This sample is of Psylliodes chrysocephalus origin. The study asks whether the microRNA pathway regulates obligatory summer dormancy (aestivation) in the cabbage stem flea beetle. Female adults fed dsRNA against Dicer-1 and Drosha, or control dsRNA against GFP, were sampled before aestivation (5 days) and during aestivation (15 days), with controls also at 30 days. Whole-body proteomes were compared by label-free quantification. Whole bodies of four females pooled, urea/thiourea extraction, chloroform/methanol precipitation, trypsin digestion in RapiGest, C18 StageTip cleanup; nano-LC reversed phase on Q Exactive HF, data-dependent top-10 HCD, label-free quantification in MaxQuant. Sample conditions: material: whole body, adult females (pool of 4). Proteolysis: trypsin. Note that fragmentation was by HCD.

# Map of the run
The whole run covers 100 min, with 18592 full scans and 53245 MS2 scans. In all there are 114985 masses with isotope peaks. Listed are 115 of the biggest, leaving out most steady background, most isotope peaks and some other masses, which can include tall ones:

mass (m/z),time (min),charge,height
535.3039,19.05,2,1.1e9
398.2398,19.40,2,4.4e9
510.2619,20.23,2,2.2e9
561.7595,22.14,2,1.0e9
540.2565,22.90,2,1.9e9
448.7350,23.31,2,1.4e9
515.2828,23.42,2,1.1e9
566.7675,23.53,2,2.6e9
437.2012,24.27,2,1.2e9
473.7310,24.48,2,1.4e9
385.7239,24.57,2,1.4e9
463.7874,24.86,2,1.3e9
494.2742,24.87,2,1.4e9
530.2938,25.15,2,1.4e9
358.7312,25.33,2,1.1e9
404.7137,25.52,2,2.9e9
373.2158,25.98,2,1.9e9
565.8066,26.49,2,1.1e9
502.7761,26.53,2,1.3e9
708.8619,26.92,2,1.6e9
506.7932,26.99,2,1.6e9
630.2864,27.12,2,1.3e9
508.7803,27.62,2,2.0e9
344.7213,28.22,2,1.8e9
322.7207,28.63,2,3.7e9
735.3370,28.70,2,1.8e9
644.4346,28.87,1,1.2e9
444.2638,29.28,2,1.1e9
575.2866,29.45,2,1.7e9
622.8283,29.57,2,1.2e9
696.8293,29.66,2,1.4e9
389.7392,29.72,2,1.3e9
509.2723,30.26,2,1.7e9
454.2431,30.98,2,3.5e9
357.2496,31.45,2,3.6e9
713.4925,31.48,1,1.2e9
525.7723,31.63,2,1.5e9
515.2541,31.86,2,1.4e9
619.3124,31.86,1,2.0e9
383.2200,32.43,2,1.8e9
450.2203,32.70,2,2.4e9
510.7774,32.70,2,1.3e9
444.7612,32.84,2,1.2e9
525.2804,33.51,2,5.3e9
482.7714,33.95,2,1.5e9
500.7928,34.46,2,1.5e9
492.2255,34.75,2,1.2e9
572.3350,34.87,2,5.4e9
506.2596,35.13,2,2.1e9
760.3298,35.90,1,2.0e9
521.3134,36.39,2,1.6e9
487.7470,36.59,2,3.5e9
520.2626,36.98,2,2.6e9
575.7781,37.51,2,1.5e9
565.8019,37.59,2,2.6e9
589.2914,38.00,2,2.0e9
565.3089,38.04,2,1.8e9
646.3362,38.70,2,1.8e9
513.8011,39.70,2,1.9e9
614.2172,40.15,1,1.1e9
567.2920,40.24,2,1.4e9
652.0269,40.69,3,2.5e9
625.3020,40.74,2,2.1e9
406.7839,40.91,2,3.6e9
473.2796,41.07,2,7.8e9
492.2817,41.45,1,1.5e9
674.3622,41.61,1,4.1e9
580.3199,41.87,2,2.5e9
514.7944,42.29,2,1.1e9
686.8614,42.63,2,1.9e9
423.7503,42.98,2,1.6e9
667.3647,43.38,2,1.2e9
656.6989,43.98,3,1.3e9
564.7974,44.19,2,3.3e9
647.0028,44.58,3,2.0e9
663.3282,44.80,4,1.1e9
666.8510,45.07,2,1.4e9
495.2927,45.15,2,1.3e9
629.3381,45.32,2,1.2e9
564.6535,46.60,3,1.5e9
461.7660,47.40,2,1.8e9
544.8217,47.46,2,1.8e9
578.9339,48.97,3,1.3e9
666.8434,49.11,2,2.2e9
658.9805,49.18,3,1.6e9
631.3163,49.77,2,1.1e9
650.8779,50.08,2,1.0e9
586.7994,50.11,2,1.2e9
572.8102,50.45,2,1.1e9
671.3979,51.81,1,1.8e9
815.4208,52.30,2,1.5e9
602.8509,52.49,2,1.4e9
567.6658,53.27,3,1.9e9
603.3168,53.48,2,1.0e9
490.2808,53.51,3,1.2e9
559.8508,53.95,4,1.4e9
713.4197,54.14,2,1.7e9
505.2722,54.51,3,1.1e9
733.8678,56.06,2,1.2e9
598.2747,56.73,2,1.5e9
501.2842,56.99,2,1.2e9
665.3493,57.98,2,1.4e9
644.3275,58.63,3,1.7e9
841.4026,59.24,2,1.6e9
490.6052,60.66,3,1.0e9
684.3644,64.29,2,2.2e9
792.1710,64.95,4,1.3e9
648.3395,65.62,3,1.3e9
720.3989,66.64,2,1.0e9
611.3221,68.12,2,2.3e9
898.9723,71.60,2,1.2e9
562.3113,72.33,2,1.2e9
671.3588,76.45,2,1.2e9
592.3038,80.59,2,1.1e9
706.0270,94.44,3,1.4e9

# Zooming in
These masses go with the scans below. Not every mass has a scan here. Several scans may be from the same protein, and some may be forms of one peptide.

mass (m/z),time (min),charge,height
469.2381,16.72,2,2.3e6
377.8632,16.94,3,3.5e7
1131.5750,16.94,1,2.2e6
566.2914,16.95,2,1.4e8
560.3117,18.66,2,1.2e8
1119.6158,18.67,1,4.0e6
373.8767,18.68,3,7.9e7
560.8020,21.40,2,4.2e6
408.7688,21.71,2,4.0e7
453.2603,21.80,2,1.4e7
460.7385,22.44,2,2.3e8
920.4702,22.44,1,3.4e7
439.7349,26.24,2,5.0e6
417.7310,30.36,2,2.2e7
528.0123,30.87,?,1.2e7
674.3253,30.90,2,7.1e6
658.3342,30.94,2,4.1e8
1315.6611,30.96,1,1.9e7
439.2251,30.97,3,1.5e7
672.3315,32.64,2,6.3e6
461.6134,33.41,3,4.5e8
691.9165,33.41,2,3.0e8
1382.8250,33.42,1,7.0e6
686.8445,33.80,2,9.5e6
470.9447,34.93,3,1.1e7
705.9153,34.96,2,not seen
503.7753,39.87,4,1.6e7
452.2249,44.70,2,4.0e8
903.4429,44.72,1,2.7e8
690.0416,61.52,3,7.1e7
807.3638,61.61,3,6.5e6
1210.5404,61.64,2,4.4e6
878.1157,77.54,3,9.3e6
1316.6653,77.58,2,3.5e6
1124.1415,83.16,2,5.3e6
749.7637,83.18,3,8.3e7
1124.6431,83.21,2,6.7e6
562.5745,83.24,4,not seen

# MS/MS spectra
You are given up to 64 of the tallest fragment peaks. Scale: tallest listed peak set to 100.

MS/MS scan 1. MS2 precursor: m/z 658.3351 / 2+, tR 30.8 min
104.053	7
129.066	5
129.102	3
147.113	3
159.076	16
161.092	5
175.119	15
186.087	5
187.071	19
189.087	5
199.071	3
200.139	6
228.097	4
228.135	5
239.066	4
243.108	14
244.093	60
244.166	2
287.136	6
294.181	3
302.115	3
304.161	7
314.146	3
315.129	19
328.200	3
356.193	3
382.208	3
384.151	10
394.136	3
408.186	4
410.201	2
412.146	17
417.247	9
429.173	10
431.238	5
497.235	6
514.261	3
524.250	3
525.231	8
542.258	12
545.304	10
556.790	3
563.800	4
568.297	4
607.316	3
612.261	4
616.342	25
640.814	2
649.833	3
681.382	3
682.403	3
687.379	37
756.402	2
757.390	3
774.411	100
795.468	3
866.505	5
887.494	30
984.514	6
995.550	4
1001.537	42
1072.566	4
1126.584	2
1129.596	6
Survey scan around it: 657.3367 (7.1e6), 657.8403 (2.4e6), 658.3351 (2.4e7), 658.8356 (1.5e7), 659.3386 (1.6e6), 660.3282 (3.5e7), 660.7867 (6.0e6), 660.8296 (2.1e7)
Matched peaks: 175.119 (y1 +R), 304.161 (y2 +E), 417.247 (y3 +L), 545.304 (y4 +Q), 616.342 (y5 +A), 687.379 (y6 +A), 774.411 (y7 +S), 887.494 (y8 +L), 1001.537 (y9 +N), 1072.566 (y10 +A), 1129.596 (y11 +G), 187.071 (b2 +DA), 244.093 (b3 +G), 315.129 (b4 +A), 429.173 (b5 +N), 542.258 (b6 +L), 287.136 (y2-NH3), 756.402 (y7-H2O), 757.390 (y7-NH3), 984.514 (y9-NH3), 556.790 (y11-NH3(2+)), 412.146 (b5-NH3), 524.250 (b6-H2O), 525.231 (b6-NH3), 612.261 (b7-NH3), 159.076 (a2), 514.261 (a6), 129.066 (AG internal), 186.087 (AN internal), 200.139 (NL-CO internal), 228.135 (NL internal), 243.108 (GAN internal), 314.146 (AGAN internal), 356.193 (GANL internal)
Leading candidate: DAGANLSAAQLER [99%]
Source protein: Troponin T (PSYICH_LOCUS3557, A0A9P0CMD6)

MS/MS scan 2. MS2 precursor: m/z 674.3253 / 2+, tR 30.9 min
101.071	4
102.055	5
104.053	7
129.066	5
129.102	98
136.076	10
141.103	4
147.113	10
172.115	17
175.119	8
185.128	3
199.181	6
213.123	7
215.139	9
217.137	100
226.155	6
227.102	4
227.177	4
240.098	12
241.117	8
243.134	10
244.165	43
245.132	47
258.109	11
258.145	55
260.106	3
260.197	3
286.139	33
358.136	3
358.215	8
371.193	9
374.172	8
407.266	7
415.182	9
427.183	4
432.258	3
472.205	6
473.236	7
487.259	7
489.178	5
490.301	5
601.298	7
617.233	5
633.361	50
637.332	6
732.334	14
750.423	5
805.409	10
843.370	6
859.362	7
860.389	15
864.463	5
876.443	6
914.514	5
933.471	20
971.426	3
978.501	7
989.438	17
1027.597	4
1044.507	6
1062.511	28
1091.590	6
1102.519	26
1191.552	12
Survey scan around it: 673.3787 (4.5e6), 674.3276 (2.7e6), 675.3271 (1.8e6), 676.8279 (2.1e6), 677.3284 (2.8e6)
Matched peaks: 147.113 (y1 +K), 260.197 (y2 +I), 407.266 (y3 +F), 633.361 (y5 +PE), 805.409 (y7 +GD), 876.443 (y8 +A), 933.471 (y9 +G), 1062.511 (y10 +E), 1191.552 (y11 +E), 286.139 (b2 +[+57.0215]-VE), 415.182 (b3 +E), 472.205 (b4 +G), 1044.507 (y10-H2O), 129.102 (a1), 258.145 (a2), 240.098 (EGA-H2O internal), 258.109 (EGA internal), 374.172 (PEF internal), 102.055 (immonium E)
Leading candidate: [+57.0215]-VEEGAGDPEFIK [85%] or none of these [15%]
Source protein: Troponin T (PSYICH_LOCUS3557, A0A9P0CMD6)
Likely also present: MILEQMQNDPK [z=2] - 244.165 (y2), 245.132 (b2), 358.215 (b3), 473.236 (y4), 487.259 (b4), 601.298 (y5), 732.334 (y6), 860.389 (y7), 989.438 (y8), 1102.519 (y9)

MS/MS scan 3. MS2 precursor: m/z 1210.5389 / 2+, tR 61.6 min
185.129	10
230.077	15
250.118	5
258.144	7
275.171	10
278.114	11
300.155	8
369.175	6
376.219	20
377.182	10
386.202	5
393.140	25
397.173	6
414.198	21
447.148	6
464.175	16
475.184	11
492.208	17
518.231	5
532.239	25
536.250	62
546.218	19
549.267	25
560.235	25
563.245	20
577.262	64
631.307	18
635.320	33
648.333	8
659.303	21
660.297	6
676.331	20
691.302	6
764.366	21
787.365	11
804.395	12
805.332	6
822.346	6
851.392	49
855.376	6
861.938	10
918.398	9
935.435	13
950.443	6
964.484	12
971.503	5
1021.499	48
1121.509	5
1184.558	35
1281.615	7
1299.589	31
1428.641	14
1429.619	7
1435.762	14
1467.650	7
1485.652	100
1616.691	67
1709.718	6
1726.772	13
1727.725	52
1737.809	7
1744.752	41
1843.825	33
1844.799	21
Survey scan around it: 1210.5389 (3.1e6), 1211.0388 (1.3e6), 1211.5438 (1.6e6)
Matched peaks: 275.171 (y2 +QK), 376.219 (y3 +T), 536.250 (y4 +C[+57.0215]), 635.320 (y5 +V), 764.366 (y6 +E), 851.392 (y7 +S), 964.484 (y8 +L), 1021.499 (y9 +G), 1184.558 (y10 +Y), 1299.589 (y11 +D), 1428.641 (y12 +E), 1485.652 (y13 +G), 1616.691 (y14 +M), 1744.752 (y15 +Q), 1843.825 (y16 +V), 185.129 (b2 +AI), 300.155 (b3 +D), 414.198 (b4 +N), 577.262 (b5 +Y), 676.331 (b6 +V), 804.395 (b7 +Q), 935.435 (b8 +M), 258.144 (y2-NH3), 1467.650 (y13-H2O), 1727.725 (y15-NH3), 397.173 (b4-NH3), 560.235 (b5-NH3), 659.303 (b6-NH3), 787.365 (b7-NH3), 918.398 (b8-NH3), 386.202 (a4), 549.267 (a5), 648.333 (a6), 230.077 (DN internal), 250.118 (NY-CO internal), 278.114 (NY internal), 377.182 (NYV internal), 393.140 (DNY internal), 492.208 (DNYV internal)
Leading candidate: AIDNYVQMGEDYGLSEVC[+57.0215]TQK [99%]
Source protein: Fatty acid synthase (PSYICH_LOCUS15116, A0A9P0DBQ1)

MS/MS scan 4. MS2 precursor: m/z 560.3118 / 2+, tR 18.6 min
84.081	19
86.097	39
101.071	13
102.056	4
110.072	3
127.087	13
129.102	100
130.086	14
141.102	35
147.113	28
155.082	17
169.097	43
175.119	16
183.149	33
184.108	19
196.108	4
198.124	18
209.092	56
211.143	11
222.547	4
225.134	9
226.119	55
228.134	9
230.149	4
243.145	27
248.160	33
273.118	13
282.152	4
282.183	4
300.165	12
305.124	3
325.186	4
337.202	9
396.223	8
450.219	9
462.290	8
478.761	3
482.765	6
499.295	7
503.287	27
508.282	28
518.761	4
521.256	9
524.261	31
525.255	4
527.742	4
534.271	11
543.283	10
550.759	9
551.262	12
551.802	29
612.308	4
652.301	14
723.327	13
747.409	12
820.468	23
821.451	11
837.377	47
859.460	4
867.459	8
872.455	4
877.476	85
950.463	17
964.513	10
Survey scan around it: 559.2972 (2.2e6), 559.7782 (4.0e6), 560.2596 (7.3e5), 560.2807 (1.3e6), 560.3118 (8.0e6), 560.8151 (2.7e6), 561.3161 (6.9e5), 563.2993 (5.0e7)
Matched peaks: 147.113 (y1 +K), 248.160 (y2 +T), 462.290 (y4 +TI), 820.468 (y7 +PNF), 877.476 (y8 +G), 503.287 (y9(2+) +K), 243.145 (b2 +NK), 300.165 (b3 +G), 872.455 (b8), 129.102 (y1-H2O), 130.086 (y1-NH3), 230.149 (y2-H2O), 859.460 (y8-H2O), 225.134 (b2-H2O), 226.119 (b2-NH3), 282.152 (b3-H2O), 551.802 (p-NH3(2+)), 84.081 (immonium K-NH3), 86.097 (immonium L/I)
Leading candidate: NKGPNFTITK [99%]
Source protein: Troponin T (PSYICH_LOCUS3557, A0A9P0CMD6)
Likely also present: APINAMASSEK [z=2] - 169.097 (b2), 282.183 (b3), 396.223 (b4), 450.219 (y4), 521.256 (y5), 837.377 (y8), 950.463 (y9)

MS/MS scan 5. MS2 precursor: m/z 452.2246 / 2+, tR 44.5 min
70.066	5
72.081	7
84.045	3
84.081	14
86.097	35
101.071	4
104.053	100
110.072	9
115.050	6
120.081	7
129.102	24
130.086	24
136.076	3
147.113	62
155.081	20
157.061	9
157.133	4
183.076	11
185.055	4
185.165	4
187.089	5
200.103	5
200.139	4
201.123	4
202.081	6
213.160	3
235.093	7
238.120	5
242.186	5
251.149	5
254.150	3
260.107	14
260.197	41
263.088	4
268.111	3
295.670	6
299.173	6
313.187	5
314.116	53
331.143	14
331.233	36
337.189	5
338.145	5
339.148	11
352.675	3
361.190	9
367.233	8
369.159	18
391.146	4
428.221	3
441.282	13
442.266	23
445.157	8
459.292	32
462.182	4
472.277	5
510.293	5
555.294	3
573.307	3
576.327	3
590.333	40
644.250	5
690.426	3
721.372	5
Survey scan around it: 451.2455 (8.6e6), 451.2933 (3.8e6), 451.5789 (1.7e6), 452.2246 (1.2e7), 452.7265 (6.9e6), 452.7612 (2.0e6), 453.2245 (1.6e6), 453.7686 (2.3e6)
Matched peaks: 147.113 (y1 +K), 260.197 (y2 +L), 331.233 (y3 +A), 459.292 (y4 +Q), 590.333 (y5 +M), 295.670 (y5(2+)), 721.372 (y6 +M), 361.190 (y6(2+)), 183.076 (b2 +[-17.0265]-QA), 314.116 (b3 +M), 445.157 (b4 +M), 644.250 (b6 +QA), 129.102 (y1-H2O), 130.086 (y1-NH3), 242.186 (y2-H2O), 441.282 (y4-H2O), 442.266 (y4-NH3), 573.307 (y5-NH3), 352.675 (y6-NH3(2+)), 84.045 (a1), 155.081 (a2), 200.103 (QA internal), 235.093 (MM-CO internal), 260.107 (MQ internal), 263.088 (MM internal), 313.187 (QAL internal), 331.143 (MQA internal), 391.146 (MMQ internal), 462.182 (AMMQ internal), 84.081 (immonium K-NH3), 86.097 (immonium L/I), 101.071 (immonium Q), 104.053 (immonium M)
Leading candidate: [-17.0265]-QAMMQALK [99%]
Source protein: Troponin T (PSYICH_LOCUS3557, A0A9P0CMD6)

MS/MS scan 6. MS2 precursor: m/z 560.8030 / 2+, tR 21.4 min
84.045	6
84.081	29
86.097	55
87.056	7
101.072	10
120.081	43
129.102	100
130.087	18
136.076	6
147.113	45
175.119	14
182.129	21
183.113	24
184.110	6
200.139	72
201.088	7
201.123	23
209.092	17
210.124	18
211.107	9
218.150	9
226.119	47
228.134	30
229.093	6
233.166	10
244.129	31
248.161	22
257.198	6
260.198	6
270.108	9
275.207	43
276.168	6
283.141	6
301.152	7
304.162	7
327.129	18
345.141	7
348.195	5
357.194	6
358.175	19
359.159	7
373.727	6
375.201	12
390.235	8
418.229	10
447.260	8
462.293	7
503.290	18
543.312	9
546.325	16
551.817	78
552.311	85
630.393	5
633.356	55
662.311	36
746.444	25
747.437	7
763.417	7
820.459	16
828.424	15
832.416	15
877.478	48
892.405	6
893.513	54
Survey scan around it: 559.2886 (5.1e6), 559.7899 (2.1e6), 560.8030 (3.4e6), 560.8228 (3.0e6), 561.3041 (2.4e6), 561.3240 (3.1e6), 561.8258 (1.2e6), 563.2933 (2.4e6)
Against scan 4, the neutral mass is about 0.98 Da heavier. Shared peaks include scan 4's y1, y2, y4, y7, y8 and y9(2+). Shifted by that mass: scan 4's b2 to 244.129, b3 to 301.152.
Matched peaks: 147.113 (y1 +K), 248.161 (y2 +T), 462.293 (y4 +TI), 820.459 (y7 +PNF), 877.478 (y8 +G), 503.290 (y9(2+) +K), 244.129 (b2 +N[+0.9840]K), 301.152 (b3 +G), 129.102 (y1-H2O), 130.087 (y1-NH3), 226.119 (b2-H2O), 283.141 (b3-H2O), 84.081 (immonium K-NH3), 86.097 (immonium L/I), 87.056 (immonium N), 120.081 (immonium F)
Leading candidate: N[+0.9840]KGPNFTITK [99%]
Source protein: Troponin T (PSYICH_LOCUS3557, A0A9P0CMD6)

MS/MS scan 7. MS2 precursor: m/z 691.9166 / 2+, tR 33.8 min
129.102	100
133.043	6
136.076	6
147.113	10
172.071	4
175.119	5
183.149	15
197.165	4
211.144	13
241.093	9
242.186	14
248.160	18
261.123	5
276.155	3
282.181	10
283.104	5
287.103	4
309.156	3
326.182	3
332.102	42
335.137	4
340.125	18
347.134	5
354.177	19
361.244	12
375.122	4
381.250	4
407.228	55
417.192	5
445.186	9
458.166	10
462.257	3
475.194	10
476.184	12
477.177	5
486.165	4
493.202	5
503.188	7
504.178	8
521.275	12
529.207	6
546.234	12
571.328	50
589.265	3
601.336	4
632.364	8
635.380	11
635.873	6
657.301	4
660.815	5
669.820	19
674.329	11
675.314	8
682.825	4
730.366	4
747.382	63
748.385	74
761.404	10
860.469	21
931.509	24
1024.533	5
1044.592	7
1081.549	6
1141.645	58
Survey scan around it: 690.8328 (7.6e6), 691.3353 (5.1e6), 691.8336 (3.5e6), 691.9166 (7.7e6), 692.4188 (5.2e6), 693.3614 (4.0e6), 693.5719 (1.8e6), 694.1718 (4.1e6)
Matched peaks: 147.113 (y1 +K), 276.155 (y2 +E), 462.257 (y4 +SV), 632.364 (y6 +GL), 761.404 (y7 +E), 860.469 (y8 +V), 931.509 (y9 +A), 1044.592 (y10 +L), 1141.645 (y11 +P), 571.328 (y11(2+)), 635.380 (y12(2+) +K), 242.186 (b2 +IK), 129.102 (y1-H2O), 282.181 (PLA internal), 381.250 (PLAV internal)
Leading candidate: IKPLAVEGLSVEK [99%]
Source protein: Troponin T (PSYICH_LOCUS3557, A0A9P0CMD6)

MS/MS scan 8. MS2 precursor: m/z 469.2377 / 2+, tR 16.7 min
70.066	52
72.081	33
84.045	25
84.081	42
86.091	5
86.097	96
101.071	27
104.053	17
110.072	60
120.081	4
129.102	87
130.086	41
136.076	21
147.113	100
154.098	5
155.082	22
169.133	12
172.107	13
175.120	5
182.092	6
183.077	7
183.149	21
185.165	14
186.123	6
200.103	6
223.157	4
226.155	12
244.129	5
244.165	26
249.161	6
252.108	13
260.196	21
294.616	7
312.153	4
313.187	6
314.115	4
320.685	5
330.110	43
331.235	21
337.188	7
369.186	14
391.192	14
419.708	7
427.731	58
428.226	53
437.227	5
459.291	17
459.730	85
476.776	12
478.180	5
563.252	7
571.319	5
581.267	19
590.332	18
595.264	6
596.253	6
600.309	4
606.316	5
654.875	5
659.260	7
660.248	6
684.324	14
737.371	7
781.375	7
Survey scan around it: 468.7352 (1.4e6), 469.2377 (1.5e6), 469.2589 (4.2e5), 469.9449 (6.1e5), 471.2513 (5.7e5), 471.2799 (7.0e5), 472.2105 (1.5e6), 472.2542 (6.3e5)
Matched peaks: 147.113 (y1 +K), 260.196 (y2 +L), 331.235 (y3 +A), 459.291 (y4 +Q), 590.332 (y5 +M), 737.371 (y6 +M[+15.9949]), 369.186 (y6(2+)), 200.103 (b2 +QA), 478.180 (b4 +M[+15.9949]M), 129.102 (y1-H2O), 130.086 (y1-NH3), 337.188 (y6-CH4SO(2+)), 182.092 (b2-H2O), 183.077 (b2-NH3), 330.110 (b3-NH3), 659.260 (b6-H2O), 660.248 (b6-NH3), 101.071 (a1), 172.107 (a2), 459.730 (p-H2O(2+)), 313.187 (QAL internal), 84.045 (immonium Q-NH3), 84.081 (immonium K-NH3), 86.097 (immonium L/I), 104.053 (immonium M)
Leading candidate: QAM[+15.9949]MQALK selected as M+1 [90%] or QAMM[+15.9949]QALK selected as M+1 [5%]
Positional isomers that this scan does not fully resolve.
Source protein: Troponin T (PSYICH_LOCUS3557, A0A9P0CMD6)

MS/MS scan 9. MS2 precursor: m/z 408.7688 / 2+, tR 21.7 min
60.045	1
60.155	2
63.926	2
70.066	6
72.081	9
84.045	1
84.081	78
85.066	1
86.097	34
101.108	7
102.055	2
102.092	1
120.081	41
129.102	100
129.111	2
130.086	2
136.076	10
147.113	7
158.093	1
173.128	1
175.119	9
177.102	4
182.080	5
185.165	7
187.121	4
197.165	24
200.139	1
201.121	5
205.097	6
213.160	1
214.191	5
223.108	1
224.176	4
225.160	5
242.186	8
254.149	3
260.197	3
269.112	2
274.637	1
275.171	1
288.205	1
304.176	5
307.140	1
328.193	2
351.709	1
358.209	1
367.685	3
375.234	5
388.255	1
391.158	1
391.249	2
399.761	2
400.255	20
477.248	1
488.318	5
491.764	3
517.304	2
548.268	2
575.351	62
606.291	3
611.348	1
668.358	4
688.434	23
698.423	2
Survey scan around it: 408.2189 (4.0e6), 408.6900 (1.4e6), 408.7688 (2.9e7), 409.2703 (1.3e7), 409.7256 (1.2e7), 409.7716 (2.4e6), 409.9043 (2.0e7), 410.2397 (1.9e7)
Matched peaks: 175.119 (y1 +R), 288.205 (y2 +I), 375.234 (y3 +S), 488.318 (y4 +L), 575.351 (y5 +S), 688.434 (y6 +I), 242.186 (b2 +KI), 158.093 (y1-NH3), 358.209 (y3-NH3), 224.176 (b2-H2O), 225.160 (b2-NH3), 101.108 (a1), 214.191 (a2), 399.761 (p-H2O(2+)), 400.255 (p-NH3(2+)), 60.045 (immonium S), 84.081 (immonium K-NH3), 86.097 (immonium L/I)
Leading candidate: KISLSIR [98%]
Source protein: Troponin T (PSYICH_LOCUS3557, A0A9P0CMD6)

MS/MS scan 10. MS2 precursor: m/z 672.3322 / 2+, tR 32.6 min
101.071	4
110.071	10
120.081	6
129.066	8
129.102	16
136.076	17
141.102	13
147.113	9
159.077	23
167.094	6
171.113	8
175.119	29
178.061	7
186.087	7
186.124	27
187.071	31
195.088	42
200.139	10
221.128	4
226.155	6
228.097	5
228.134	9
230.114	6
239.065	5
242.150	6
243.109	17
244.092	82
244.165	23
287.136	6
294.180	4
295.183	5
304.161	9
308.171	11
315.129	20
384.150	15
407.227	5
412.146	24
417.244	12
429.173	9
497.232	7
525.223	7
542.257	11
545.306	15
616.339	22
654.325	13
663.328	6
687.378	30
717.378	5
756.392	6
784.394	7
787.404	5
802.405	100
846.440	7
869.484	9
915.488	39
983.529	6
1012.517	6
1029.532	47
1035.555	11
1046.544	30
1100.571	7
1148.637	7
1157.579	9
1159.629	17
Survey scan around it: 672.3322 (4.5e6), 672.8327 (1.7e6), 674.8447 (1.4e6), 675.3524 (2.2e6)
Compared with scan 1, this peptide measures about 27.99 Da heavier. The peaks in common include scan 1's b5, b6, y1, y2, y3, y4, y5 and y6. Moved by the same mass: that scan's y7 to 802.405, y8 to 915.488, y9 to 1029.532, y10 to 1100.571.
Matched peaks: 175.119 (y1 +R), 304.161 (y2 +E), 417.244 (y3 +L), 545.306 (y4 +Q), 616.339 (y5 +A), 687.378 (y6 +A), 802.405 (y7 +S[+27.9949]), 915.488 (y8 +L), 1029.532 (y9 +N), 1100.571 (y10 +A), 187.071 (b2 +DA), 244.092 (b3 +G), 315.129 (b4 +A), 429.173 (b5 +N), 542.257 (b6 +L), 287.136 (y2-NH3), 784.394 (y7-H2O), 412.146 (b5-NH3), 159.077 (a2), 663.328 (p-H2O(2+)), 129.066 (AG internal), 186.087 (AN internal), 200.139 (NL-CO internal), 228.134 (NL internal), 242.150 (QL internal), 243.109 (GAN internal), 101.071 (immonium Q)
Leading candidate: DAGANLS[+27.9949]AAQLER [90%]
Source protein: Troponin T (PSYICH_LOCUS3557, A0A9P0CMD6)

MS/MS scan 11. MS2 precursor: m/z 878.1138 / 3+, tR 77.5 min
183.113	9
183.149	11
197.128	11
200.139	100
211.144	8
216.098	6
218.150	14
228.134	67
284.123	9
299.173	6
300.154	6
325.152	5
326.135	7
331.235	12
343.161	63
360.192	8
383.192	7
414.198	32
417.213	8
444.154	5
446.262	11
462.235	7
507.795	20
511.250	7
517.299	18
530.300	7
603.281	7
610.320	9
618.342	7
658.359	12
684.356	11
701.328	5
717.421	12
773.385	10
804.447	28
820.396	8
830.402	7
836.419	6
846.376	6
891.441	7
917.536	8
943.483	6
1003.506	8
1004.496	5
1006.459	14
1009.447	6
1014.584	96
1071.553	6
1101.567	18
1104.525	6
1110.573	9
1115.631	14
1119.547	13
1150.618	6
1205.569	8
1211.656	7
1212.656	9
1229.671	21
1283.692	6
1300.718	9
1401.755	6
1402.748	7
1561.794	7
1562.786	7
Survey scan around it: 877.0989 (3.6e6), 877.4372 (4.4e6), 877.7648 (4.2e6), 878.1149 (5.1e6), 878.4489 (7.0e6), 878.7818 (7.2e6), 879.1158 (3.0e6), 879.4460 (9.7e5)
Matched peaks: 218.150 (y2 +AK), 331.235 (y3 +L), 446.262 (y4 +D), 517.299 (y5 +A), 717.421 (y7 +SI), 804.447 (y8 +S), 917.536 (y9 +L), 1014.584 (y10 +P), 507.795 (y10(2+)), 1115.631 (y11 +T), 1229.671 (y12 +N), 1300.718 (y13 +A), 1401.755 (y14 +T), 1561.794 (y15 +C[+57.0215]), 228.134 (b2 +NI), 343.161 (b3 +D), 414.198 (b4 +A), 511.250 (b5 +P), 610.320 (b6 +V), 773.385 (b7 +Y), 830.402 (b8 +G), 943.483 (b9 +L), 1071.553 (b10 +Q), 1211.656 (y12-H2O), 1212.656 (y12-NH3), 1283.692 (y13-NH3), 836.419 (y16-H2O(2+)), 1003.506 (y19-NH3(2+)), 1101.567 (y21-NH3(2+)), 325.152 (b3-H2O), 326.135 (b3-NH3), 200.139 (a2), 183.149 (PL-CO internal), 197.128 (PV internal), 211.144 (PL internal), 216.098 (NT internal), 284.123 (DAP internal), 299.173 (GLQ internal), 300.154 (IDA internal), 360.192 (PVY internal), 383.192 (DAPV internal), 417.213 (PVYG internal), 462.235 (YGLQ internal), 530.300 (PVYGL internal), 658.359 (PVYGLQ internal), 1402.748 (y14 isotope), 1562.786 (y15 isotope)
Leading candidate: NIDAPVYGLQC[+57.0215]TANTPLSSIADLAK [99%]
Source protein: Fatty acid synthase (PSYICH_LOCUS15116, A0A9P0DBQ1)

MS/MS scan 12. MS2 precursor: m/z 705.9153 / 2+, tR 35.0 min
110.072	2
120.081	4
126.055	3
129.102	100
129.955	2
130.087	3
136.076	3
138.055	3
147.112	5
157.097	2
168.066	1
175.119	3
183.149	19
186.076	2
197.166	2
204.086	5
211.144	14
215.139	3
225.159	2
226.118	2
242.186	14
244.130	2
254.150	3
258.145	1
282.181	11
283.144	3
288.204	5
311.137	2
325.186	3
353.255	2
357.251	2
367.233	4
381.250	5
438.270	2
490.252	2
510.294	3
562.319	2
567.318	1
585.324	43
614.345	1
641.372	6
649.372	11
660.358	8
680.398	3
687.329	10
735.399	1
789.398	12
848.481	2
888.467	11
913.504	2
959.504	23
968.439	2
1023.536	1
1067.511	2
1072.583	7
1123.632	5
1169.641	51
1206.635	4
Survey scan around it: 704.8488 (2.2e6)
Compared with scan 7, this peptide measures about 28.00 Da heavier. Shared peaks include scan 7's b2 and y1. Shifted by that mass: that scan's y4 to 490.252, y6 to 660.358, y7 to 789.398, y8 to 888.467, y9 to 959.504.
Matched peaks: 147.112 (y1 +K), 490.252 (y4 +S[+27.9949]VE), 660.358 (y6 +GL), 789.398 (y7 +E), 888.467 (y8 +V), 959.504 (y9 +A), 1072.583 (y10 +L), 1169.641 (y11 +P), 585.324 (y11(2+)), 649.372 (y12(2+) +K), 242.186 (b2 +IK), 129.102 (y1-H2O), 130.087 (y1-NH3), 258.145 (y2-H2O), 225.159 (b2-NH3), 367.233 (b7-H2O(2+)), 510.294 (b10-NH3(2+)), 183.149 (PL-CO internal), 211.144 (PL internal), 282.181 (PLA internal), 381.250 (PLAV internal)
Leading candidate: IKPLAVEGLS[+27.9949]VEK [85%] or none of these [15%]
Source protein: Troponin T (PSYICH_LOCUS3557, A0A9P0CMD6)

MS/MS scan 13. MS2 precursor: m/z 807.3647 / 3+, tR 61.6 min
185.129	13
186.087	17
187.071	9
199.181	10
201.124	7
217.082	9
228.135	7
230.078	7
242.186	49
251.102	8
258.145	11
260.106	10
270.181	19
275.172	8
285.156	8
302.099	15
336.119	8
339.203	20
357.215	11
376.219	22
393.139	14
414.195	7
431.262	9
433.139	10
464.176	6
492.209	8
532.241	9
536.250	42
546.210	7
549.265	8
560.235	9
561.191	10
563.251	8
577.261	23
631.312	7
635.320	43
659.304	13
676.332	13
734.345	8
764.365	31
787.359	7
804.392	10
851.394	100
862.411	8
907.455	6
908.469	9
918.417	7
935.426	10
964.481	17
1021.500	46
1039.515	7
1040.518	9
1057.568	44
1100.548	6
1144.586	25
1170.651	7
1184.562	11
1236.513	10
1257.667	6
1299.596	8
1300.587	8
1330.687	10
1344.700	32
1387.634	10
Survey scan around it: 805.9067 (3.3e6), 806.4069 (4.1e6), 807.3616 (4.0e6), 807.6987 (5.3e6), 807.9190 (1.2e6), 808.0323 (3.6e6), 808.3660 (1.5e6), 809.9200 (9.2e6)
The same neutral mass as scan 3, in a different charge state and at about the same time. Shared peaks include that scan's y4, y5, y6, y7, y8, y9, y10 and y11.
Matched peaks: 275.172 (y2 +QK), 376.219 (y3 +T), 536.250 (y4 +C[+57.0215]), 635.320 (y5 +V), 764.365 (y6 +E), 851.394 (y7 +S), 964.481 (y8 +L), 1021.500 (y9 +G), 1184.562 (y10 +Y), 1299.596 (y11 +D), 185.129 (b2 +AI), 414.195 (b4 +DN), 577.261 (b5 +Y), 676.332 (b6 +V), 804.392 (b7 +Q), 935.426 (b8 +M), 1236.513 (b11 +GED), 258.145 (y2-NH3), 560.235 (b5-NH3), 659.304 (b6-NH3), 787.359 (b7-NH3), 918.417 (b8-NH3), 549.265 (a5), 187.071 (GE internal), 201.124 (LS internal), 217.082 (SE internal), 228.135 (VQ internal), 230.078 (DN internal), 260.106 (QM internal), 302.099 (GED internal), 336.119 (DYG internal), 393.139 (DNY internal), 433.139 (MGED internal), 492.209 (DNYV internal)
Leading candidate: AIDNYVQMGEDYGLSEVC[+57.0215]TQK [99%]
Source protein: Fatty acid synthase (PSYICH_LOCUS15116, A0A9P0DBQ1)

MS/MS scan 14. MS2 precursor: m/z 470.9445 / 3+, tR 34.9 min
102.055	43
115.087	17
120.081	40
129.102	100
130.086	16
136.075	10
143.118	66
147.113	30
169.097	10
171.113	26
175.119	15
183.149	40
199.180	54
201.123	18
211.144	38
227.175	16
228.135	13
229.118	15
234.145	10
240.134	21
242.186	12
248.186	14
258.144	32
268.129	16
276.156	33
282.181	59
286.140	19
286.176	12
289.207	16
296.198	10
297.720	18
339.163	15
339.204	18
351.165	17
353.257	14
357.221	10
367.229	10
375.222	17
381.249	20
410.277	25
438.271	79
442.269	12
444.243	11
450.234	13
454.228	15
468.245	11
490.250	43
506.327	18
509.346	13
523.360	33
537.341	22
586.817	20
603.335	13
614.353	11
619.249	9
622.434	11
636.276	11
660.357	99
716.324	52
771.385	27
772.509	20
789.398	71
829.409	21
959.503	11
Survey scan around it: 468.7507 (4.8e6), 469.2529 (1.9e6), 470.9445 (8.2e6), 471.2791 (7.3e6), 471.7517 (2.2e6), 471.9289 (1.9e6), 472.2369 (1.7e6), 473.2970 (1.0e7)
Same neutral mass as scan 12, at another charge and at about the same time. Recurring here: that scan's b2, y1, y4, y6, y7 and y9.
Matched peaks: 147.113 (y1 +K), 276.156 (y2 +E), 375.222 (y3 +V), 490.250 (y4 +S[+27.9949]), 603.335 (y5 +L), 660.357 (y6 +G), 789.398 (y7 +E), 959.503 (y9 +AV), 242.186 (b2 +IK), 523.360 (b5 +PLA), 622.434 (b6 +V), 129.102 (y1-H2O), 130.086 (y1-NH3), 258.144 (y2-H2O), 771.385 (y7-H2O), 268.129 (VEG-H2O internal), 282.181 (PLA internal), 286.140 (VEG internal), 381.249 (PLAV internal), 410.277 (KPLA internal), 102.055 (immonium E)
Leading candidate: IKPLAVEGLS[+27.9949]VEK [90%]
Source protein: Troponin T (PSYICH_LOCUS3557, A0A9P0CMD6)

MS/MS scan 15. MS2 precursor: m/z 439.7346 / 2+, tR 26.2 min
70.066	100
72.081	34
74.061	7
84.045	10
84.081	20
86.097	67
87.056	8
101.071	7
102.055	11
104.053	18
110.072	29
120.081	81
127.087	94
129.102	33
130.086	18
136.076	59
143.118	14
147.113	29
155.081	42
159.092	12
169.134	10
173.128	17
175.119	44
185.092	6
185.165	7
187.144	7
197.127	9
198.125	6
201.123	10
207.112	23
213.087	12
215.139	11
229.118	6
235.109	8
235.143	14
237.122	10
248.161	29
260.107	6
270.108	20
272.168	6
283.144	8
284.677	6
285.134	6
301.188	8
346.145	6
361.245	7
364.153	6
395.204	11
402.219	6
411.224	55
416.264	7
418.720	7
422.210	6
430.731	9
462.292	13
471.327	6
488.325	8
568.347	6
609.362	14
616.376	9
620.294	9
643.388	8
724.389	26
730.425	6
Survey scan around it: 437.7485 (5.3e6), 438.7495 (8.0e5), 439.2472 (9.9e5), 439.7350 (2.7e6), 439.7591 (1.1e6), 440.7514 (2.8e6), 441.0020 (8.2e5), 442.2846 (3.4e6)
Against scan 6, this peptide measures about 242.14 Da lighter. Shared peaks include scan 6's y1, y2 and y4.
Matched peaks: 147.113 (y1 +K), 248.161 (y2 +T), 361.245 (y3 +I), 462.292 (y4 +T), 609.362 (y5 +F), 724.389 (y6 +N[+0.9840]), 411.224 (y7(2+) +P), 155.081 (b2 +GP), 270.108 (b3 +N[+0.9840]), 129.102 (y1-H2O), 130.086 (y1-NH3), 402.219 (y7-H2O(2+)), 127.087 (a2), 430.731 (p-H2O(2+)), 185.092 (PN[+0.9840]-CO internal), 187.144 (TI-CO internal), 197.127 (TI-H2O internal), 213.087 (PN[+0.9840] internal), 215.139 (TI internal), 364.153 (N[+0.9840]FT internal), 70.066 (immonium P), 74.061 (immonium T), 84.081 (immonium K-NH3), 86.097 (immonium L/I), 120.081 (immonium F)
Leading candidate: GPN[+0.9840]FTITK [99%]
Source protein: Troponin T (PSYICH_LOCUS3557, A0A9P0CMD6)

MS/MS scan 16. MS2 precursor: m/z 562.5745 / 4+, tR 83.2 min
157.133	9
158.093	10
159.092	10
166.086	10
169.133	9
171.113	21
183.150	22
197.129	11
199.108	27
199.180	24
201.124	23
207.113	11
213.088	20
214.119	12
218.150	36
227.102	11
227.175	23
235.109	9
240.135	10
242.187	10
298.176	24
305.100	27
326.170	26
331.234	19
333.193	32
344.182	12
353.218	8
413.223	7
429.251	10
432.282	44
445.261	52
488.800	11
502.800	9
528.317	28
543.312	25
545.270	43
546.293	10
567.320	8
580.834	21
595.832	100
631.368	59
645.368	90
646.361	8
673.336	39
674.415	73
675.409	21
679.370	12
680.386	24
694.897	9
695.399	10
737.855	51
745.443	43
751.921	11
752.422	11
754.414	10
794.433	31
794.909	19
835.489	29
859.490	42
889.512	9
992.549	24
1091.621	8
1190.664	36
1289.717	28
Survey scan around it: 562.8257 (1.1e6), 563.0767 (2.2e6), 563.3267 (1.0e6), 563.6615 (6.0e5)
Matched peaks: 218.150 (y2 +AK), 331.234 (y3 +L), 432.282 (y4 +T), 674.415 (y6 +LE), 745.443 (y7 +A), 859.490 (y8 +N), 199.108 (b2 +TP), 298.176 (b3 +V), 502.800 (b9(2+)), 567.320 (b10(2+) +E), 1190.664 (b11 +G), 595.832 (b11(2+)), 1289.717 (b12 +V), 645.368 (b12(2+)), 694.897 (b13(2+) +V), 751.921 (b14(2+) +N), 201.124 (y2-NH3), 543.312 (y5-H2O), 171.113 (a2), 169.133 (PV-CO internal), 197.129 (PV internal), 214.119 (VN internal), 326.170 (LET-H2O internal), 344.182 (LET internal), 695.399 (b13(2+) isotope), 752.422 (b14(2+) isotope)
Leading candidate: TPVFVLHPIEGVVNALETLAK [99%]
Source protein: Fatty acid synthase (PSYICH_LOCUS15116, A0A9P0DBQ1)

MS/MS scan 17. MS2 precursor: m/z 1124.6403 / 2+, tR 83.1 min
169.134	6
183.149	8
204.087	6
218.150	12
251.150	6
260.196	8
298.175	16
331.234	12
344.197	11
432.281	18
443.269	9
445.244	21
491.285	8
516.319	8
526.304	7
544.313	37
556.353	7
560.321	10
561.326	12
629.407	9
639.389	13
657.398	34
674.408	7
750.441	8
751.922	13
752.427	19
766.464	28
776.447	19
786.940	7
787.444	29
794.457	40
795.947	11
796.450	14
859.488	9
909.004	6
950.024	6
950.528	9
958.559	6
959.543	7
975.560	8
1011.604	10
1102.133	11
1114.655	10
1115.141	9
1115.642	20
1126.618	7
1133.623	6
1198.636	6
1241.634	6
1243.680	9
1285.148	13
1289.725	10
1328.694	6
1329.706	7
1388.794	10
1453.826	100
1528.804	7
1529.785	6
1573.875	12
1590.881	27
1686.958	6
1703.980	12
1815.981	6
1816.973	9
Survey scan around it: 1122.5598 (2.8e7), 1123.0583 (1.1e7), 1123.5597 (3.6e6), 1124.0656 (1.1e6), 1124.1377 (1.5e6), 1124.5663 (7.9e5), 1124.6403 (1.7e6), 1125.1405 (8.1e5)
Matched peaks: 218.150 (y2 +AK), 331.234 (y3 +L), 432.281 (y4 +T), 561.326 (y5 +E), 674.408 (y6 +L), 859.488 (y8 +NA), 958.559 (y9 +V), 1114.655 (y11 +GV), 1243.680 (y12 +E), 1453.826 (y14 +PI), 1590.881 (y15 +H), 795.947 (y15(2+)), 1703.980 (y16 +L), 975.560 (y18(2+) +FV), 298.175 (b3 +TPV), 445.244 (b4 +F), 544.313 (b5 +V), 657.398 (b6 +L), 794.457 (b7 +H), 1289.725 (b12), 1388.794 (b13 +V), 751.922 (b14(2+) +N), 1573.875 (b15 +A), 787.444 (b15(2+)), 1686.958 (b16 +L), 786.940 (y15-H2O(2+)), 526.304 (b5-H2O), 639.389 (b6-H2O), 776.447 (b7-H2O), 950.024 (b18-H2O(2+)), 516.319 (a5), 629.407 (a6), 766.464 (a7), 1115.141 (p-H2O(2+)), 251.150 (LH internal), 344.197 (PVF internal), 556.353 (PVFVL internal), 752.427 (b14(2+) isotope), 796.450 (y15(2+) isotope), 950.528 (b18-H2O(2+) isotope), 1115.642 (p-H2O(2+) isotope)
Leading candidate: TPVFVLHPIEGVVNALETLAK selected as M+1 [99%]
Source protein: Fatty acid synthase (PSYICH_LOCUS15116, A0A9P0DBQ1)

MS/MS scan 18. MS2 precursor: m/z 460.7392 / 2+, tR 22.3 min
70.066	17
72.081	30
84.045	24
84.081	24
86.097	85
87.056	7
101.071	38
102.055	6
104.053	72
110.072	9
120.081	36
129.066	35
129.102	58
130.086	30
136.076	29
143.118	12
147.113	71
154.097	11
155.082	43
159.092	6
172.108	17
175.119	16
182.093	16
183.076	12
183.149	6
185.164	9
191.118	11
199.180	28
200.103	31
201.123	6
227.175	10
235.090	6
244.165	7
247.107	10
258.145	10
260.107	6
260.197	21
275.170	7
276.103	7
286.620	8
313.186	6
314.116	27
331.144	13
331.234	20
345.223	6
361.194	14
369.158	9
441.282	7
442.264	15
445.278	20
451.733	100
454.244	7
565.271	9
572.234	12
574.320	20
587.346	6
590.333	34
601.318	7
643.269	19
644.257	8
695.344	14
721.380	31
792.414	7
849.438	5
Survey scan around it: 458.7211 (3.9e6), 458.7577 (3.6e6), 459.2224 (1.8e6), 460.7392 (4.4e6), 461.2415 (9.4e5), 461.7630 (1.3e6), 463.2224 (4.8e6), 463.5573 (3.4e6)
Compared with scan 5, the neutral mass is about 17.03 Da heavier. Recurring here: scan 5's y1, y2, y3, y5, y6 and y6(2+). Moved by the same mass: scan 5's b2 to 200.103, b3 to 331.144.
Matched peaks: 147.113 (y1 +K), 260.197 (y2 +L), 331.234 (y3 +A), 590.333 (y5 +MQ), 721.380 (y6 +M), 361.194 (y6(2+)), 792.414 (y7 +A), 200.103 (b2 +QA), 331.144 (b3 +M), 129.102 (y1-H2O), 130.086 (y1-NH3), 441.282 (y4-H2O), 442.264 (y4-NH3), 182.093 (b2-H2O), 183.076 (b2-NH3), 314.116 (b3-NH3), 572.234 (b5-H2O), 643.269 (b6-H2O), 644.257 (b6-NH3), 101.071 (a1), 172.108 (a2), 451.733 (p-H2O(2+)), 260.107 (MQ internal), 313.186 (QAL internal), 84.045 (immonium Q-NH3), 84.081 (immonium K-NH3), 86.097 (immonium L/I), 104.053 (immonium M)
Leading candidate: QAMMQALK [99%]
Source protein: Troponin T (PSYICH_LOCUS3557, A0A9P0CMD6)

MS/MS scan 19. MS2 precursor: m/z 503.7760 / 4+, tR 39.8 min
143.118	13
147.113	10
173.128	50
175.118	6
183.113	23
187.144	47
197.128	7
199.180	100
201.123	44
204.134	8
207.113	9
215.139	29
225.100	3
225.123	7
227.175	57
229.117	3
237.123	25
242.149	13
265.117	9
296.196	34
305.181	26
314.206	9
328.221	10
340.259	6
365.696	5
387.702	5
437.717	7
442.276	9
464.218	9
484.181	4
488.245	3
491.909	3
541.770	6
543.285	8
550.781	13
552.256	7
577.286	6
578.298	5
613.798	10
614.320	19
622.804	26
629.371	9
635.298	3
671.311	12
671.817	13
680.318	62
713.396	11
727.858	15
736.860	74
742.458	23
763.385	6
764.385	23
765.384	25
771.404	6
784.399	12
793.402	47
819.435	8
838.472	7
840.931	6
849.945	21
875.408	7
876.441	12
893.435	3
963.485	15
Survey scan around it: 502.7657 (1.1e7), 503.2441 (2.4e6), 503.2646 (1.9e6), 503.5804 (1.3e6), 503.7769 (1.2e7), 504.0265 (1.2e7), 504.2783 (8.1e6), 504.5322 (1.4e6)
Matched peaks: 147.113 (y1 +K), 204.134 (y2 +G), 305.181 (y3 +T), 543.285 (y5 +TH), 614.320 (y6 +A), 713.396 (y7 +V), 963.485 (y9 +SY), 550.781 (y10(2+) +H), 622.804 (y12(2+) +GS), 680.318 (y13(2+) +D), 736.860 (y14(2+) +L), 793.402 (y15(2+) +L), 849.945 (y16(2+) +L), 201.123 (b2 +VT), 314.206 (b3 +L), 541.770 (y10-H2O(2+)), 613.798 (y12-H2O(2+)), 671.311 (y13-H2O(2+)), 727.858 (y14-H2O(2+)), 784.399 (y15-H2O(2+)), 840.931 (y16-H2O(2+)), 183.113 (b2-H2O), 296.196 (b3-H2O), 173.128 (a2), 187.144 (TL-CO internal), 197.128 (TL-H2O internal), 199.180 (LL-CO internal), 215.139 (TL internal), 225.100 (SH internal), 227.175 (LL internal), 229.117 (LD internal), 328.221 (TLL internal), 340.259 (LLL internal), 671.817 (y13-H2O(2+) isotope)
Leading candidate: VTLLLLDGSHSYVATHTGK [99%]
Source protein: Fatty acid synthase (PSYICH_LOCUS15116, A0A9P0DBQ1)

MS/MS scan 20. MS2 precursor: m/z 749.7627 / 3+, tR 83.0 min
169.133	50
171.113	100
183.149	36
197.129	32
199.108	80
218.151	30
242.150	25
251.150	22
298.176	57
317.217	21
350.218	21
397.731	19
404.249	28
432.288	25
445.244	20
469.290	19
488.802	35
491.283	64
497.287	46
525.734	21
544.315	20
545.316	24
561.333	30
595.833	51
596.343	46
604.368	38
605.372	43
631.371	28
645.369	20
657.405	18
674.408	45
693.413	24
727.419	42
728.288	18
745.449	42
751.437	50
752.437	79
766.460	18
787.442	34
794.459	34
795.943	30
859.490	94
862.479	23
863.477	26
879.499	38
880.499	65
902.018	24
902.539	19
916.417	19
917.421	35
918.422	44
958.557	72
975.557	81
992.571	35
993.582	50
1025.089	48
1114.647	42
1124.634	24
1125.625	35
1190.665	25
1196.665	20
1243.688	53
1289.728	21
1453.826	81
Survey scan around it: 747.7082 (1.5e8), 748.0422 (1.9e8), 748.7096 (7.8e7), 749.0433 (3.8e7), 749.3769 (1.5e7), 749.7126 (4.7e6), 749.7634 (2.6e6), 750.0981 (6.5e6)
The same neutral mass as scan 16, in a different charge state and at about the same time. The peaks in common include that scan's b11(2+), b12, b12(2+), y2, y4, y6, y7 and y8.
Matched peaks: 218.151 (y2 +AK), 432.288 (y4 +TL), 674.408 (y6 +LE), 745.449 (y7 +A), 859.490 (y8 +N), 958.557 (y9 +V), 1114.647 (y11 +GV), 1243.688 (y12 +E), 1453.826 (y14 +PI), 727.419 (y14(2+)), 795.943 (y15(2+) +H), 902.018 (y17(2+) +VL), 975.557 (y18(2+) +F), 1025.089 (y19(2+) +V), 199.108 (b2 +TP), 298.176 (b3 +V), 445.244 (b4 +F), 544.315 (b5 +V), 657.405 (b6 +L), 794.459 (b7 +H), 397.731 (b7(2+)), 1190.665 (b11), 595.833 (b11(2+)), 1289.728 (b12 +V), 645.369 (b12(2+)), 787.442 (b15(2+) +VNA), 171.113 (a2), 766.460 (a7), 169.133 (PV-CO internal), 197.129 (PV internal), 251.150 (LH internal), 350.218 (VLH internal), 497.287 (FVLH internal), 693.413 (PVFVLH internal)
Leading candidate: TPVFVLHPIEGVVNALETLAK [99%]
Source protein: Fatty acid synthase (PSYICH_LOCUS15116, A0A9P0DBQ1)

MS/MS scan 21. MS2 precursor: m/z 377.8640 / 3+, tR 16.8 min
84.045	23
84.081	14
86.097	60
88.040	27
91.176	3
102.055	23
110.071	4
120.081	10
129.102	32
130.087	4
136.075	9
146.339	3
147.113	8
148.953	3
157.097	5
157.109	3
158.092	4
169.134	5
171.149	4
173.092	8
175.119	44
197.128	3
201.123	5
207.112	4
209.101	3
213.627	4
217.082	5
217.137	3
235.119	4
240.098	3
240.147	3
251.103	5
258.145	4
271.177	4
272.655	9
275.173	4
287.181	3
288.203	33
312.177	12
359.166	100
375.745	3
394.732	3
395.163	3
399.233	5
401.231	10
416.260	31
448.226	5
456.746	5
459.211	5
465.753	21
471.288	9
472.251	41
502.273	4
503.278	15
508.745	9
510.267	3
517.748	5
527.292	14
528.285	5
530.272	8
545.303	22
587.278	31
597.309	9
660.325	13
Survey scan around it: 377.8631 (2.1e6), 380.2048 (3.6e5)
Matched peaks: 175.119 (y1 +R), 288.203 (y2 +L), 416.260 (y3 +Q), 545.303 (y4 +E), 660.325 (y5 +D), 359.166 (b3 +RSD), 472.251 (b4 +L), 587.278 (b5 +D), 157.109 (y1-H2O), 158.092 (y1-NH3), 271.177 (y2-NH3), 399.233 (y3-NH3), 527.292 (y4-H2O), 84.045 (immonium E-H2O), 86.097 (immonium L/I), 88.040 (immonium D), 102.055 (immonium E)
Leading candidate: RSDLDEQLR [99%]
Source protein: Troponin T (PSYICH_LOCUS3557, A0A9P0CMD6)

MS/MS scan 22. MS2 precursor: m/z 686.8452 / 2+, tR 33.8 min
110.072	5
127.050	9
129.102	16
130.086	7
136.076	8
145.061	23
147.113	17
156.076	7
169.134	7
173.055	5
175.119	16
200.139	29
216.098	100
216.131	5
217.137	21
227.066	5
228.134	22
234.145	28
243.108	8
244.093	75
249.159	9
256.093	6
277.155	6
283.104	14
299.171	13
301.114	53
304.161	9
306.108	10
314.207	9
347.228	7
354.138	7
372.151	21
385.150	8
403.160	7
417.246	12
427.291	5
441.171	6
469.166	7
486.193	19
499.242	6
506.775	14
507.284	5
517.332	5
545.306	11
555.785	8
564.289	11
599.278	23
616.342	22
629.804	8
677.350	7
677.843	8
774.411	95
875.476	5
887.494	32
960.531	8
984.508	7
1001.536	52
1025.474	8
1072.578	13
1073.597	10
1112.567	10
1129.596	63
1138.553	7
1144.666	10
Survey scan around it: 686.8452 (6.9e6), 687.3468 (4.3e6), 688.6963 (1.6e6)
Against scan 1, the neutral mass is about 57.02 Da heavier. Shared peaks include scan 1's y3, y4, y5, y7, y8, y9, y10 and y11. Shifted by that mass: that scan's b2 to 244.093, b3 to 301.114, b4 to 372.151, b5 to 486.193, b6 to 599.278.
Matched peaks: 175.119 (y1 +R), 304.161 (y2 +E), 417.246 (y3 +L), 545.306 (y4 +Q), 616.342 (y5 +A), 774.411 (y7 +SA), 887.494 (y8 +L), 1001.536 (y9 +N), 1072.578 (y10 +A), 1129.596 (y11 +G), 173.055 (b1 +[+57.0215]-D), 244.093 (b2 +A), 301.114 (b3 +G), 372.151 (b4 +A), 486.193 (b5 +N), 599.278 (b6 +L), 984.508 (y9-NH3), 1112.567 (y11-NH3), 283.104 (b3-H2O), 354.138 (b4-H2O), 469.166 (b5-NH3), 145.061 (a1), 216.098 (a2), 677.843 (p-H2O(2+)), 200.139 (NL-CO internal), 228.134 (NL internal), 243.108 (GAN internal), 299.171 (ANL internal)
Leading candidate: [+57.0215]-DAGANLSAAQLER [80%] or D[+57.0215]AGANLSAAQLER [5%] or none of these [15%]
Positional isomers that this scan does not fully resolve.
Source protein: Troponin T (PSYICH_LOCUS3557, A0A9P0CMD6)

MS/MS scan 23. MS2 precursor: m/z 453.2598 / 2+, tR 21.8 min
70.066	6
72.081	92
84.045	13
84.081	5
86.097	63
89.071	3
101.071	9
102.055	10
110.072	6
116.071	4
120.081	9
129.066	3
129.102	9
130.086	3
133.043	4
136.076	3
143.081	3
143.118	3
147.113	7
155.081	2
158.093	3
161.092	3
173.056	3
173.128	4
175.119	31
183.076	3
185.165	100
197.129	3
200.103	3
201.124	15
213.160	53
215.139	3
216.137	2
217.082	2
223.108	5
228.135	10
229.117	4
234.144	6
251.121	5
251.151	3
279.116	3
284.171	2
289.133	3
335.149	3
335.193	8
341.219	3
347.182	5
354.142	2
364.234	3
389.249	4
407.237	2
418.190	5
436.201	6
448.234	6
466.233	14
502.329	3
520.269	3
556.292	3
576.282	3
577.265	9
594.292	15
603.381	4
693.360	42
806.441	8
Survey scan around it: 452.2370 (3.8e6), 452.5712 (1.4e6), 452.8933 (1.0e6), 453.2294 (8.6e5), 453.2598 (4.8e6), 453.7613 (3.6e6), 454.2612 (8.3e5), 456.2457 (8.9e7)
Matched peaks: 147.113 (y1 +K), 234.144 (y2 +S), 335.193 (y3 +T), 466.233 (y4 +M), 594.292 (y5 +Q), 693.360 (y6 +V), 347.182 (y6(2+)), 806.441 (y7 +L), 213.160 (b2 +VL), 129.102 (y1-H2O), 130.086 (y1-NH3), 216.137 (y2-H2O), 576.282 (y5-H2O), 577.265 (y5-NH3), 289.133 (y5-NH3(2+)), 185.165 (a2), 228.135 (VQ internal), 341.219 (LVQ internal), 72.081 (immonium V), 84.045 (immonium Q-NH3), 84.081 (immonium K-NH3), 86.097 (immonium L/I), 101.071 (immonium Q)
Leading candidate: VLVQMTSK [99%]
Source protein: Fatty acid synthase (PSYICH_LOCUS15116, A0A9P0DBQ1)

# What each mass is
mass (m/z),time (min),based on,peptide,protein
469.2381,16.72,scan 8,QAM[+15.9949]MQALK selected as M+1 (site uncertain),Troponin T (A0A9P0CMD6)
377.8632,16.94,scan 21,RSDLDEQLR,Troponin T (A0A9P0CMD6)
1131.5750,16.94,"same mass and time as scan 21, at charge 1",RSDLDEQLR,Troponin T (A0A9P0CMD6)
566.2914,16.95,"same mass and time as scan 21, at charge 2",RSDLDEQLR,Troponin T (A0A9P0CMD6)
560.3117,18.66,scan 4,NKGPNFTITK,Troponin T (A0A9P0CMD6)
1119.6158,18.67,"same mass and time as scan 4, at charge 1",NKGPNFTITK,Troponin T (A0A9P0CMD6)
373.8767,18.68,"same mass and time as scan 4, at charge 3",NKGPNFTITK,Troponin T (A0A9P0CMD6)
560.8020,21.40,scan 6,N[+0.9840]KGPNFTITK,Troponin T (A0A9P0CMD6)
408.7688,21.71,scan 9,KISLSIR,Troponin T (A0A9P0CMD6)
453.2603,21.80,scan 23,VLVQMTSK,Fatty acid synthase (A0A9P0DBQ1)
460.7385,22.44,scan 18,QAMMQALK,Troponin T (A0A9P0CMD6)
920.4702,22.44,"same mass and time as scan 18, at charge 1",QAMMQALK,Troponin T (A0A9P0CMD6)
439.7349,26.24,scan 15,GPN[+0.9840]FTITK,Troponin T (A0A9P0CMD6)
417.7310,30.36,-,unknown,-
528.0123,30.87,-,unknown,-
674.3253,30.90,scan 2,[+57.0215]-VEEGAGDPEFIK,Troponin T (A0A9P0CMD6)
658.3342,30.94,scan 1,DAGANLSAAQLER,Troponin T (A0A9P0CMD6)
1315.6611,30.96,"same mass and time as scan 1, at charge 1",DAGANLSAAQLER,Troponin T (A0A9P0CMD6)
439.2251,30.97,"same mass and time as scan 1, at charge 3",DAGANLSAAQLER,Troponin T (A0A9P0CMD6)
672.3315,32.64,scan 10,DAGANLS[+27.9949]AAQLER,Troponin T (A0A9P0CMD6)
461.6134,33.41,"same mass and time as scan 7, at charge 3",IKPLAVEGLSVEK,Troponin T (A0A9P0CMD6)
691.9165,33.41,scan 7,IKPLAVEGLSVEK,Troponin T (A0A9P0CMD6)
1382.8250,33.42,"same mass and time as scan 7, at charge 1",IKPLAVEGLSVEK,Troponin T (A0A9P0CMD6)
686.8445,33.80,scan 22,[+57.0215]-DAGANLSAAQLER (site uncertain),Troponin T (A0A9P0CMD6)
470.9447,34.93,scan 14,IKPLAVEGLS[+27.9949]VEK,Troponin T (A0A9P0CMD6)
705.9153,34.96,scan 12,IKPLAVEGLS[+27.9949]VEK,Troponin T (A0A9P0CMD6)
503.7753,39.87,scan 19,VTLLLLDGSHSYVATHTGK,Fatty acid synthase (A0A9P0DBQ1)
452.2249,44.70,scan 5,[-17.0265]-QAMMQALK,Troponin T (A0A9P0CMD6)
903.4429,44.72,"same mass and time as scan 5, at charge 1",[-17.0265]-QAMMQALK,Troponin T (A0A9P0CMD6)
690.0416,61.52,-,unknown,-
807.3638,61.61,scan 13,AIDNYVQMGEDYGLSEVC[+57.0215]TQK,Fatty acid synthase (A0A9P0DBQ1)
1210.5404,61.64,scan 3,AIDNYVQMGEDYGLSEVC[+57.0215]TQK,Fatty acid synthase (A0A9P0DBQ1)
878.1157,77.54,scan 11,NIDAPVYGLQC[+57.0215]TANTPLSSIADLAK,Fatty acid synthase (A0A9P0DBQ1)
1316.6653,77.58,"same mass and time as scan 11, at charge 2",NIDAPVYGLQC[+57.0215]TANTPLSSIADLAK,Fatty acid synthase (A0A9P0DBQ1)
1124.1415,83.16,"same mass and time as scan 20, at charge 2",TPVFVLHPIEGVVNALETLAK,Fatty acid synthase (A0A9P0DBQ1)
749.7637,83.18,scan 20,TPVFVLHPIEGVVNALETLAK,Fatty acid synthase (A0A9P0DBQ1)
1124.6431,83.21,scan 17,TPVFVLHPIEGVVNALETLAK selected as M+1,Fatty acid synthase (A0A9P0DBQ1)
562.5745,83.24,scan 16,TPVFVLHPIEGVVNALETLAK,Fatty acid synthase (A0A9P0DBQ1)

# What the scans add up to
- Scans 1, 2, 4, 5, 6, 7, 8, 9, 10, 12, 14, 15, 18, 21 and 22: 8 peptides of Troponin T (PSYICH_LOCUS3557, A0A9P0CMD6). These scans cover residues 30-41, 47-55, 131-138, 143-152, 154-166 and 178-197 of its 383 residues.
- Scans 3, 11, 13, 16, 17, 19, 20 and 23: 5 peptides of Fatty acid synthase (PSYICH_LOCUS15116, A0A9P0DBQ1). These scans cover residues 2113-2120, 2127-2172, 2213-2231 and 2328-2348 of its 2380 residues.